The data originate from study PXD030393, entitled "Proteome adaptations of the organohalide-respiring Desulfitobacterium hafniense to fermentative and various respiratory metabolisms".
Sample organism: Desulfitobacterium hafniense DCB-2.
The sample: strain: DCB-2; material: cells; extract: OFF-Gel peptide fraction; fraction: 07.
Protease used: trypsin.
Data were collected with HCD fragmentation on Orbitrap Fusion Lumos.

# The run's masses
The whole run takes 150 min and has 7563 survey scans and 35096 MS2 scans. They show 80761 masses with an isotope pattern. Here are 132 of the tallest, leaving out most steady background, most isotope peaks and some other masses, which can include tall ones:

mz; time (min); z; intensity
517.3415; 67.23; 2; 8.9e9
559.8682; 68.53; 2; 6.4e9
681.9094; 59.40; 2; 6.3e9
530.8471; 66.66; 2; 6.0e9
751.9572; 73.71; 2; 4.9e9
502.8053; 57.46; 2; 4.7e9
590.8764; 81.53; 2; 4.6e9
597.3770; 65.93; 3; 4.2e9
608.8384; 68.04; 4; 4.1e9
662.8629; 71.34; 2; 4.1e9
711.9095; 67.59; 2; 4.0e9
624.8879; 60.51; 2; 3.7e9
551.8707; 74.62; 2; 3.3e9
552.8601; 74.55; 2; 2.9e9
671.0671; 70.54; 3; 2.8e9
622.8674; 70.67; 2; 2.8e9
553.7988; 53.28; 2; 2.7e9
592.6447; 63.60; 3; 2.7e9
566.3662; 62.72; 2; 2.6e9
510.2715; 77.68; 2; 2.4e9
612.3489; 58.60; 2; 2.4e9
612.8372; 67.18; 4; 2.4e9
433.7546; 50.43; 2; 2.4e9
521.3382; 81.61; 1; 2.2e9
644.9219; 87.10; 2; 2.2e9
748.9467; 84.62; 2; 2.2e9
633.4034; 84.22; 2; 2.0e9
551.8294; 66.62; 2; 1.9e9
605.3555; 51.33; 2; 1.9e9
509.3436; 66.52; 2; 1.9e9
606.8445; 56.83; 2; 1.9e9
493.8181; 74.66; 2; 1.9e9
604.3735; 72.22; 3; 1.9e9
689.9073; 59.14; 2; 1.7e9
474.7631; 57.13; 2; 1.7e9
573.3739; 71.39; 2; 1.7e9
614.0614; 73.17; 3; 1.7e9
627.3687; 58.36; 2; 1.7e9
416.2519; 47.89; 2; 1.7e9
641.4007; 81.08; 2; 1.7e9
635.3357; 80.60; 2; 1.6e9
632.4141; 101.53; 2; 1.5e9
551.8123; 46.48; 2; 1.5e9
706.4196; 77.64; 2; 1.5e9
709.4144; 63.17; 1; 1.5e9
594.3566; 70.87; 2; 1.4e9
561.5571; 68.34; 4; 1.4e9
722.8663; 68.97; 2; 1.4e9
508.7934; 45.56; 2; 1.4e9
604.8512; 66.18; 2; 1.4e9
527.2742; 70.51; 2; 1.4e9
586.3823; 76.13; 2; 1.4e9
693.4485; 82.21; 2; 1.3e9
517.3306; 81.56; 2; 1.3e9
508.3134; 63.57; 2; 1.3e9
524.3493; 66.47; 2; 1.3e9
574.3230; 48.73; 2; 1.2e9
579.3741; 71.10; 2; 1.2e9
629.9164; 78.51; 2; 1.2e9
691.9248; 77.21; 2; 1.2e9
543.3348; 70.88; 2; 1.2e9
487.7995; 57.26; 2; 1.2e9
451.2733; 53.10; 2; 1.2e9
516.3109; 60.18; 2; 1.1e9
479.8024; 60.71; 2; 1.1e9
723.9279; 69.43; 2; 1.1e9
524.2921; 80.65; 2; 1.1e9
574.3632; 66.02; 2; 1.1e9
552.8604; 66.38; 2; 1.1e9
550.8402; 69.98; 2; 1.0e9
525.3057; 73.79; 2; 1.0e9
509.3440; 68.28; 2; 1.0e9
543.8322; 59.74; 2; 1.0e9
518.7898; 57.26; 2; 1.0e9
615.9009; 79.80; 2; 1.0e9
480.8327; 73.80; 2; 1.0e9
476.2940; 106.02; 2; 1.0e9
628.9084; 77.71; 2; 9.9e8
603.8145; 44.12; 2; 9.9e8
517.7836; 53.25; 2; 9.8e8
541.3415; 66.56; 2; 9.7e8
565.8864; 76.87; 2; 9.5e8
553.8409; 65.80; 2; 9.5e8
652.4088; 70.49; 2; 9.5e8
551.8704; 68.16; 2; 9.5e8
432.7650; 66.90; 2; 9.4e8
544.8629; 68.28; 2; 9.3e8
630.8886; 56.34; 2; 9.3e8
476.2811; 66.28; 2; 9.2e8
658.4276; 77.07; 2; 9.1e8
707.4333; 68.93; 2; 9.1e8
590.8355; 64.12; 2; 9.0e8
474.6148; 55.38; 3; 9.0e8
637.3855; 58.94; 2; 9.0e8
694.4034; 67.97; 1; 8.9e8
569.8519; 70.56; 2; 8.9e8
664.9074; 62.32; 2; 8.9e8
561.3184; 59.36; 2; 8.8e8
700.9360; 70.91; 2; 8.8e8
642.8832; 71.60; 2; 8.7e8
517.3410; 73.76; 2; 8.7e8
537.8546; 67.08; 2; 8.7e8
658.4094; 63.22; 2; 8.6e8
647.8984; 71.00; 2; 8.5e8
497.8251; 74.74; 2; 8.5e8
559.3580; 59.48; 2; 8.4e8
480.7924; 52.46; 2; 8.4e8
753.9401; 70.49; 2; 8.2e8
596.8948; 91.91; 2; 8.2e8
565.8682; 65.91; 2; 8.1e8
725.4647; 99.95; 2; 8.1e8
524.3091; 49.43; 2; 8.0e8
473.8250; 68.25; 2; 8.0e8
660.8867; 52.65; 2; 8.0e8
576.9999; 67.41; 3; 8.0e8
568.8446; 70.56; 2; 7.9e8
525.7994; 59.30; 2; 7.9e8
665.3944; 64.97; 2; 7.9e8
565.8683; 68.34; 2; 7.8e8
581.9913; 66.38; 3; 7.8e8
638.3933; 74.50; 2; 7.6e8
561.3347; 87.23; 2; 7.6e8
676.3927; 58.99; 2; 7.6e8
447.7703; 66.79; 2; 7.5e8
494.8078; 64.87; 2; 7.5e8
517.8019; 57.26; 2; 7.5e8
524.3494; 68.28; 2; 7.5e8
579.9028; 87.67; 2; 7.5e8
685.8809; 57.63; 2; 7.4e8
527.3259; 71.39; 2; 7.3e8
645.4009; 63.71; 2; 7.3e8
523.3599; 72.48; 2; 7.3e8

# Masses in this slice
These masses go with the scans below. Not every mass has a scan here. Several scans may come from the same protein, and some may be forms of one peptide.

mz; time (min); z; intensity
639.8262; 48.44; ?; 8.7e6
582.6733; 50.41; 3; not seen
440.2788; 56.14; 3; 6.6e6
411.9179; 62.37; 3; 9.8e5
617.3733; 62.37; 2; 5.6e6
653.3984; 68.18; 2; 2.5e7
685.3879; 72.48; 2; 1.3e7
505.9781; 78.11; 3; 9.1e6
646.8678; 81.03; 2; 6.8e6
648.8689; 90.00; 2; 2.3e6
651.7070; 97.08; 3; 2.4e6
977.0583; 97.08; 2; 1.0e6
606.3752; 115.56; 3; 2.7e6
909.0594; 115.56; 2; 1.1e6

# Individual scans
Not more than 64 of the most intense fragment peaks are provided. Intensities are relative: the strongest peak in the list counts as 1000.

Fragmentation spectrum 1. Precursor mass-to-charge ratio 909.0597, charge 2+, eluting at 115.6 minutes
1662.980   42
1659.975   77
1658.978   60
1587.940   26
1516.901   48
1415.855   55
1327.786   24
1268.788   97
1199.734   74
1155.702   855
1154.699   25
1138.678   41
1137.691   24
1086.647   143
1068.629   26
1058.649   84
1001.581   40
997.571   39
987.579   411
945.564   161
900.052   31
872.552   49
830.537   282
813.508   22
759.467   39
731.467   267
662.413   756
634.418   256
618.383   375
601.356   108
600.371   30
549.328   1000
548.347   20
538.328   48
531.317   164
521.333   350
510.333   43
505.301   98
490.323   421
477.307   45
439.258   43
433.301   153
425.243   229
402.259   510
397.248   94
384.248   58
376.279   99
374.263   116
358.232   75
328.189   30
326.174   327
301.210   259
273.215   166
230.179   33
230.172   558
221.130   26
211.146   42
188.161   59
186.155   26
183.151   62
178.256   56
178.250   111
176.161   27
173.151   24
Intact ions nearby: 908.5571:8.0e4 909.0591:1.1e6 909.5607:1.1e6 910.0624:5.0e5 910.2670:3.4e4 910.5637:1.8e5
Fragment ions:
376.279 → y_1
433.301 → y_2
490.323 → y_3
618.383 → y_4
731.467 → y_5
830.537 → y_6
945.564 → y_7
1058.649 → y_8
1155.702 → y_9
1268.788 → y_10
1415.855 → y_11
1516.901 → y_12
301.210 → b_1
402.259 → b_2
549.328 → b_3
662.413 → b_4
759.467 → b_5
872.552 → b_6
987.579 → b_7
1086.647 → b_8
1199.734 → b_9
1327.786 → b_10
600.371 → y_4-18
601.356 → y_4-17
813.508 → y_6-17
1137.691 → y_9-18
1138.678 → y_9-17
384.248 → b_2-18
531.317 → b_3-18
1068.629 → b_8-18
273.215 → a_1
374.263 → a_2
521.333 → a_3
634.418 → a_4
900.052 → precursor-18^2
183.151 → int LP-28
211.146 → int LP
326.174 → int PLD
328.189 → int LDV
425.243 → int PLDV
439.258 → int LPLD
538.328 → int PLDVI
230.172 → intact tag
Suggested sequence: (tmt)-ATFLPLDVIQGGK(tmt)
Est. probability: 99%
Alternative assignments: none
Protein: Chromosome partition protein Smc (smc, B8FRR8)

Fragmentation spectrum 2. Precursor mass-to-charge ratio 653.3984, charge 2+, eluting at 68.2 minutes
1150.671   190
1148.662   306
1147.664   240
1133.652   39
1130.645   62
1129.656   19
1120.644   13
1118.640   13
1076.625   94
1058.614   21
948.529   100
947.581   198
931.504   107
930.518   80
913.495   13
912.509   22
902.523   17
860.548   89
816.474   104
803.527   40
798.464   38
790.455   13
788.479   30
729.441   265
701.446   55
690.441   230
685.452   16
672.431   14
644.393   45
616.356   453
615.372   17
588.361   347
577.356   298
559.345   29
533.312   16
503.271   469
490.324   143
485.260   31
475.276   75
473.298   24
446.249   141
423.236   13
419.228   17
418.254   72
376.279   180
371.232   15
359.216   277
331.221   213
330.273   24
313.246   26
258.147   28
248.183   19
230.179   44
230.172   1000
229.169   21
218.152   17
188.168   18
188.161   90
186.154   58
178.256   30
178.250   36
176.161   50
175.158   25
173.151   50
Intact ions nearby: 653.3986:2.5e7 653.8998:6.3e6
Fragment ions:
376.279 → y_1
490.324 → y_2
577.356 → y_3
690.441 → y_4
803.527 → y_5
860.548 → y_6
947.581 → y_7
359.216 → b_1
446.249 → b_2
503.271 → b_3
616.356 → b_4
729.441 → b_5
816.474 → b_6
930.518 → b_7
473.298 → y_2-17
559.345 → y_3-18
672.431 → y_4-18
485.260 → b_3-18
798.464 → b_6-18
912.509 → b_7-18
913.495 → b_7-17
331.221 → a_1
418.254 → a_2
475.276 → a_3
588.361 → a_4
701.446 → a_5
788.479 → a_6
902.523 → a_7
644.393 → precursor-18^2
258.147 → int SGI
371.232 → int SGIL
230.172 → intact tag
Suggested sequence: (tmt)-ESGILSNK(tmt)
Est. probability: 99%
Alternative assignments: none
Protein: Chromosome partition protein Smc (smc, B8FRR8)

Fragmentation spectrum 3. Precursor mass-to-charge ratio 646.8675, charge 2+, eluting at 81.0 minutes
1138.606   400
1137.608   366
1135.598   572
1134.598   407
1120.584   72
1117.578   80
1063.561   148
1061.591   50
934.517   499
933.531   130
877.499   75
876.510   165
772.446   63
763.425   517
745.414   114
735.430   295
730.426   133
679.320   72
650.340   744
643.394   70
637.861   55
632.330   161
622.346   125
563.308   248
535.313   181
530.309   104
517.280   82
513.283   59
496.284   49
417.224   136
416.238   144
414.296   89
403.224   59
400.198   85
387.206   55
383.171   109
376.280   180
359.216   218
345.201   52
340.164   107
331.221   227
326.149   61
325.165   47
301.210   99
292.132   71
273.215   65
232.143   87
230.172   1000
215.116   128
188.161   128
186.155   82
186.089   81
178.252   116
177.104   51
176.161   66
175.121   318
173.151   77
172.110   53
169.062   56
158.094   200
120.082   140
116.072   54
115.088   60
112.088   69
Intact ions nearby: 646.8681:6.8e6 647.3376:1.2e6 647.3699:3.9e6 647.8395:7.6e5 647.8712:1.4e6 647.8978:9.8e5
Fragment ions:
175.121 → y_1
232.143 → y_2
417.224 → y_4
530.309 → y_5
643.394 → y_6
730.426 → y_7
877.499 → y_8
934.517 → y_9
359.216 → b_1
416.238 → b_2
563.308 → b_3
650.340 → b_4
763.425 → b_5
876.510 → b_6
933.531 → b_7
1061.591 → b_8
158.094 → y_1-17
215.116 → y_2-17
400.198 → y_4-17
513.283 → y_5-17
632.330 → b_4-18
745.414 → b_5-18
331.221 → a_1
535.313 → a_3
622.346 → a_4
735.430 → a_5
637.861 → precursor-18^2
186.089 → int GQ
292.132 → int GFS
112.088 → R-17 immonium
120.082 → F immonium
230.172 → intact tag
Suggested sequence: (tmt)-EGFSIIGQGR
Est. probability: 99%
Alternative assignments: none
Protein: Chromosome partition protein Smc (smc, B8FRR8)

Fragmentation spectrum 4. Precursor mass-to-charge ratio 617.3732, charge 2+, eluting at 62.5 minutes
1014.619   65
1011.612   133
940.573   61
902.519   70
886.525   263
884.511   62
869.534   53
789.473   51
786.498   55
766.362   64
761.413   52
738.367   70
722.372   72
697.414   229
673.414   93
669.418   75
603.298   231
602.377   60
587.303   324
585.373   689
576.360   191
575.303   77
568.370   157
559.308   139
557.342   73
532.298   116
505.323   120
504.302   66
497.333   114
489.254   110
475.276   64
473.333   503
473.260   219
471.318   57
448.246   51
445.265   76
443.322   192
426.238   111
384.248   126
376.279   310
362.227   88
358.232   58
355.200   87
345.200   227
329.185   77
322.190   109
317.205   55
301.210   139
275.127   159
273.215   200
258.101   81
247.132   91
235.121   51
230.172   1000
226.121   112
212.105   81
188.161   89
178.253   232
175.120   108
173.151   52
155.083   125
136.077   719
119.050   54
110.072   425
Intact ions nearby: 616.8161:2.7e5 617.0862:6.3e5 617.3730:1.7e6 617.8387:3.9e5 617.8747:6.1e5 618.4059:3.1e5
Fragment ions:
376.279 → y_1
473.333 → y_2
602.377 → y_3
673.414 → y_4
786.498 → y_5
301.210 → b_1
448.246 → b_2
761.413 → b_5
869.534 → y_6-64
384.248 → b_2-64
497.333 → b_3-64
568.370 → b_4-64
697.414 → b_5-64
273.215 → a_1
585.373 → precursor-64^2
230.172 → intact tag
Suggested sequence: (tmt)-AM(ox)IAEPK(tmt)
Est. probability: 90%
Alternative assignments: none
Protein: D-alanine--D-alanyl carrier protein ligase (dltA, B8FZF0)

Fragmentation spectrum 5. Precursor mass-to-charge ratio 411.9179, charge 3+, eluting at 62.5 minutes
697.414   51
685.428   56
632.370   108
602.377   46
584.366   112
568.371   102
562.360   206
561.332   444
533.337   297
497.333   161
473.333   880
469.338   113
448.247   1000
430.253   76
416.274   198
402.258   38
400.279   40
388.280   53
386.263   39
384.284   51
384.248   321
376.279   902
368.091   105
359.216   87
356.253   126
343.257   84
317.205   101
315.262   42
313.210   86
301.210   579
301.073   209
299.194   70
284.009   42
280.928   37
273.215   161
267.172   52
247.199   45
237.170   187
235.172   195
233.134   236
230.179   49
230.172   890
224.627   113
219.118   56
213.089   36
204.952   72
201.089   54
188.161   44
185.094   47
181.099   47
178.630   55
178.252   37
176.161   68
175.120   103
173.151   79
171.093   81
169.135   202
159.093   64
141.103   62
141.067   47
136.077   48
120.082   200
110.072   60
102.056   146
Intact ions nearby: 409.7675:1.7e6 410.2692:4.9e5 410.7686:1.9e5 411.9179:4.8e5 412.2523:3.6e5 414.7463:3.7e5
The same neutral mass as scan 4, in a different charge state and at about the same time. Shared peaks include that scan's b_1, b_2, y_1, y_2 and y_3.
Fragment ions:
376.279 → y_1
473.333 → y_2
237.170 → y_2^2
602.377 → y_3
301.210 → b_1
448.247 → b_2
561.332 → b_3
632.370 → b_4
584.366 → y_3-18
384.248 → b_2-64
497.333 → b_3-64
568.371 → b_4-64
697.414 → b_5-64
273.215 → a_1
533.337 → a_3
201.089 → int AE
102.056 → E immonium
230.172 → intact tag
Suggested sequence: (tmt)-AM(ox)IAEPK(tmt)
Est. probability: 99%
Alternative assignments: none
Protein: D-alanine--D-alanyl carrier protein ligase (dltA, B8FZF0)

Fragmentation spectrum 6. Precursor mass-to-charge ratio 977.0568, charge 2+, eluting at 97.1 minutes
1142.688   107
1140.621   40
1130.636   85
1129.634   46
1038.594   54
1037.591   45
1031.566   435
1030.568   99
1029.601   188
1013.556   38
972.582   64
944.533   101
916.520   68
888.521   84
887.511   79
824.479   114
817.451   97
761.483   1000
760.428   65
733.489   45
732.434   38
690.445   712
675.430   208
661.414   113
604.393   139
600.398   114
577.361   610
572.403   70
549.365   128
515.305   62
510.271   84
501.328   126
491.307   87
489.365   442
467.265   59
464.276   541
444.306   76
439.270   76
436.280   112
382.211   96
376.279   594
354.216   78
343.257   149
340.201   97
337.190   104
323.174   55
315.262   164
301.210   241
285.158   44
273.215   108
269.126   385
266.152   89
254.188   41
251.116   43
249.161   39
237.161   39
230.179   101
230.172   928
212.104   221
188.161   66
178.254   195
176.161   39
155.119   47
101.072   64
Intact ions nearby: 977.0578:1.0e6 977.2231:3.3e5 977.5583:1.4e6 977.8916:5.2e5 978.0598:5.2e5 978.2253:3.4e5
Fragment ions:
376.279 → y_1
491.307 → y_2
604.393 → y_3
661.414 → y_4
824.479 → y_5
1037.591 → y_7
343.257 → b_1
444.306 → b_2
501.328 → b_3
600.398 → b_4
760.428 → b_5
817.451 → b_6
916.520 → b_7
1030.568 → b_8
1129.634 → b_9
315.262 → a_1
572.403 → a_4
732.434 → a_5
888.521 → a_7
230.172 → intact tag
1038.594 → y_7 iso1
Suggested sequence: (tmt)-ITGVC(cam)GVNVYGLDK(tmt)
Est. probability: 99%
Alternative assignments: none
Protein: Radical SAM domain protein (Dhaf_4178, B8FTU4)

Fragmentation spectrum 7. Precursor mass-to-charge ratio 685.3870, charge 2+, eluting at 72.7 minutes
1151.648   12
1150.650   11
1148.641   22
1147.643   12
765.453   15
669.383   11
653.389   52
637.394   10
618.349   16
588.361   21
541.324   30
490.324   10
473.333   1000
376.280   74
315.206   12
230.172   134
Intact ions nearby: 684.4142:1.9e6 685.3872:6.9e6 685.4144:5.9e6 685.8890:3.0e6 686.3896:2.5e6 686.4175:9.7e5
Fragment ions:
376.280 → y_1
490.324 → y_2
637.394 → y_3
765.453 → y_4
230.172 → intact tag
Suggested sequence: (tmt)-M(ox)LDQFNK(tmt)
Est. probability: 90%
Alternative assignments: none
Protein: Radical SAM domain protein (Dhaf_4178, B8FTU4)

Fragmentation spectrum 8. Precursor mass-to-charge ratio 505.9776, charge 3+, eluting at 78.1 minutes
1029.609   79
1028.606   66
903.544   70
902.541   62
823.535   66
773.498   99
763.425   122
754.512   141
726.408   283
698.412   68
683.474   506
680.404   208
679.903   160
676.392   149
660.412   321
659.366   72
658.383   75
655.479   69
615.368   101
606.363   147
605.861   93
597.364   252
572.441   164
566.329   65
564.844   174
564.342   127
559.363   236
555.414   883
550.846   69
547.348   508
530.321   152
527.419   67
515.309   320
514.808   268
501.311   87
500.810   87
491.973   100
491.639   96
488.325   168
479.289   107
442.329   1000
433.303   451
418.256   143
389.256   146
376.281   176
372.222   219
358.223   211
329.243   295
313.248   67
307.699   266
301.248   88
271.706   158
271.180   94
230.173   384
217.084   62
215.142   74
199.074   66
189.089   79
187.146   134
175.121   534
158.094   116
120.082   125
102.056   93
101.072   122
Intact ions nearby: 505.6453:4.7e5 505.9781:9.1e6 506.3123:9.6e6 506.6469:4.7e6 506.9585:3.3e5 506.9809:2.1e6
Fragment ions:
175.121 → y_1
389.256 → y_3
488.325 → y_4
559.363 → y_5
660.412 → y_6
773.498 → y_7
902.541 → y_8
307.699 → b_3^2
372.222 → b_4^2
479.289 → b_6^2
1028.606 → b_7
514.808 → b_7^2
564.342 → b_8^2
158.094 → y_1-17
271.180 → y_2-17
597.364 → b_3-17
726.408 → b_4-17
605.861 → b_9-18^2
102.056 → E immonium
230.173 → intact tag
515.309 → b_7^2 iso1
564.844 → b_8^2 iso1
903.544 → y_8 iso1
1029.609 → b_7 iso1
Suggested sequence: (tmt)-IRDEITAVTIR
Est. probability: 99%
Alternative assignments: none
Protein: Chromosome partition protein Smc (smc, B8FRR8)
Another precursor seems to contribute: (tmt)-VLLQASENGK(tmt) (3+, m/z 506.31): y_1 376.281, y_2 433.303, b_2 442.329, y_3 547.348, b_3 555.414, y_4 676.392, b_4 683.474, b_5 754.512, y_5 763.425

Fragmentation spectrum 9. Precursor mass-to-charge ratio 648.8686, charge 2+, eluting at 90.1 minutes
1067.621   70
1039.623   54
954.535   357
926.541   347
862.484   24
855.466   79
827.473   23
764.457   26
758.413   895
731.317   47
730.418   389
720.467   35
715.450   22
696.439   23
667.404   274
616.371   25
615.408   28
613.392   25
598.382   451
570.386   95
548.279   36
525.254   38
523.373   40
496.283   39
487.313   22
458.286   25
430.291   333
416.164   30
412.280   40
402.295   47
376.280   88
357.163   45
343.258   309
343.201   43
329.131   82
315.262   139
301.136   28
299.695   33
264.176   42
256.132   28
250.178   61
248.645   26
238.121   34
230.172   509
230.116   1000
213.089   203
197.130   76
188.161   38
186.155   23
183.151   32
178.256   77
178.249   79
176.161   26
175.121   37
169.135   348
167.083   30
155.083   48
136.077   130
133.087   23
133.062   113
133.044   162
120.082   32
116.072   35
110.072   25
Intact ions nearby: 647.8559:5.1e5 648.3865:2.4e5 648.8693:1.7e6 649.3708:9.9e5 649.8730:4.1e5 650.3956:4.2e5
Fragment ions:
133.062 → y_1
230.116 → y_2
343.201 → y_3
343.258 → b_1
430.291 → b_2
598.382 → b_4
758.413 → b_5
855.466 → b_6
954.535 → b_7
1067.621 → b_8
213.089 → y_2-17
412.280 → b_2-18
315.262 → a_1
402.295 → a_2
570.386 → a_4
730.418 → a_5
827.473 → a_6
926.541 → a_7
1039.623 → a_8
169.135 → int PV-28
197.130 → int PV
238.121 → int SPA-18
256.132 → int SPA
329.131 → int PAC(cam)
357.163 → int C(cam)PV
416.164 → int SPAC(cam)
525.254 → int PAC(cam)PV
133.044 → C(cam) immonium
230.172 → intact tag
Suggested sequence: (tmt)-ISPAC(cam)PVIPN
Est. probability: 99%
Alternative assignments: none
Protein: Radical SAM domain protein (Dhaf_4178, B8FTU4)

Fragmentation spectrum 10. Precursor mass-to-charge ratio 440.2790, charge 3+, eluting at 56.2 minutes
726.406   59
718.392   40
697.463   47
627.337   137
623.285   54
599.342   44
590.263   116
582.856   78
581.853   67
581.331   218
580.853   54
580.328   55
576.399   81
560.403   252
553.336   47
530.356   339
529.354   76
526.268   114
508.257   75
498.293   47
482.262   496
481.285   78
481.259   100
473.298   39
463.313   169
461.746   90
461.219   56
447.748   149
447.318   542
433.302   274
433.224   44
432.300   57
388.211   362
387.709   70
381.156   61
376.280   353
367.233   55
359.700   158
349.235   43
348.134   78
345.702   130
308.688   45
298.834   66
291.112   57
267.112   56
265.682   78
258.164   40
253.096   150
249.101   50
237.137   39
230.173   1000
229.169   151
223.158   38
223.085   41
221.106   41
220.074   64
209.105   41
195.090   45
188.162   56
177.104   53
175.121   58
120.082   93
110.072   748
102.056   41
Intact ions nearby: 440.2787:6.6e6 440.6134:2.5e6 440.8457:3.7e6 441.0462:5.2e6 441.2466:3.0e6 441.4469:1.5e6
Fragment ions:
376.280 → y_1
463.313 → y_2
576.399 → y_3
258.164 → b_2^2
498.293 → b_2-17
627.337 → b_3-17
726.406 → b_4-17
102.056 → E immonium
230.173 → intact tag
Suggested sequence: (tmt)-EREVLSK(tmt)
Est. probability: 30%
Alternative assignments: none
Protein: Chromosome partition protein Smc (smc, B8FRR8), if the peptide is right

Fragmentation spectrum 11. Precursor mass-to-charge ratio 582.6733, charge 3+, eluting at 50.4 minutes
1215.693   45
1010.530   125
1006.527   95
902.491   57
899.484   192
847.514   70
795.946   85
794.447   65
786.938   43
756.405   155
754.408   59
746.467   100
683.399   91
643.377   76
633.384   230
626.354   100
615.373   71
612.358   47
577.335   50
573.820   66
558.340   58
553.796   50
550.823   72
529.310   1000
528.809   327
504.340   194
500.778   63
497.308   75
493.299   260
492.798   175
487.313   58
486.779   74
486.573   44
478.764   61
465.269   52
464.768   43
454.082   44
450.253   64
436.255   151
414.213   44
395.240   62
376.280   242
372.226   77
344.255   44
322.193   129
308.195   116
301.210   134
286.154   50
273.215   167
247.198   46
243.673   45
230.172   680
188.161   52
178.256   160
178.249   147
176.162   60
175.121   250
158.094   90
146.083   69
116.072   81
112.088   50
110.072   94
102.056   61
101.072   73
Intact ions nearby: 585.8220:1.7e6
Fragment ions:
376.280 → y_1
504.340 → y_2
633.384 → y_3
746.467 → y_4
847.514 → y_5
643.377 → b_3
322.193 → b_3^2
450.253 → b_5^2
500.778 → b_6^2
487.313 → y_2-17
615.373 → y_3-18
497.308 → b_2-17
626.354 → b_3-17
754.408 → b_4-17
101.072 → Q immonium
102.056 → E immonium
112.088 → R-17 immonium
230.172 → intact tag
Suggested sequence: (tmt)-RQEQQTLEQK(tmt)
Est. probability: 99%
Alternative assignments: none
Protein: Chromosome partition protein Smc (smc, B8FRR8)

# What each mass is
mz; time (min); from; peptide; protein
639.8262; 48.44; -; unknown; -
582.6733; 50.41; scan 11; (tmt)-RQEQQTLEQK(tmt); smc
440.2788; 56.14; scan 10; (tmt)-EREVLSK(tmt) (only a guess); smc, if the peptide is right
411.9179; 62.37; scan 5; (tmt)-AM(ox)IAEPK(tmt); dltA
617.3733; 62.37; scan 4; (tmt)-AM(ox)IAEPK(tmt); dltA
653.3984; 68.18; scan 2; (tmt)-ESGILSNK(tmt); smc
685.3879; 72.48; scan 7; (tmt)-M(ox)LDQFNK(tmt); Radical SAM domain protein (B8FTU4)
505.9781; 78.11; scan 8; (tmt)-IRDEITAVTIR; smc
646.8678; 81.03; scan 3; (tmt)-EGFSIIGQGR; smc
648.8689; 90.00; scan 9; (tmt)-ISPAC(cam)PVIPN; Radical SAM domain protein (B8FTU4)
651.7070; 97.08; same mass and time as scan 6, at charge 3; (tmt)-ITGVC(cam)GVNVYGLDK(tmt); Radical SAM domain protein (B8FTU4)
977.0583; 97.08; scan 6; (tmt)-ITGVC(cam)GVNVYGLDK(tmt); Radical SAM domain protein (B8FTU4)
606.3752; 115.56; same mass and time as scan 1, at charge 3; (tmt)-ATFLPLDVIQGGK(tmt); smc
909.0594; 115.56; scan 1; (tmt)-ATFLPLDVIQGGK(tmt); smc

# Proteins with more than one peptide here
- Scans 1, 2, 3, 8 and 11: 5 peptides of Chromosome partition protein Smc (smc, B8FRR8). These scans cover residues 144-153, 274-281, 585-597, 756-766 and 925-934 of its 1198 residues. Scan 10 may belong here too.
- Scans 6, 7 and 9: 3 peptides of Radical SAM domain protein (Dhaf_4178, B8FTU4). These scans cover residues 1-7, 72-85 and 172-181 of its 440 residues.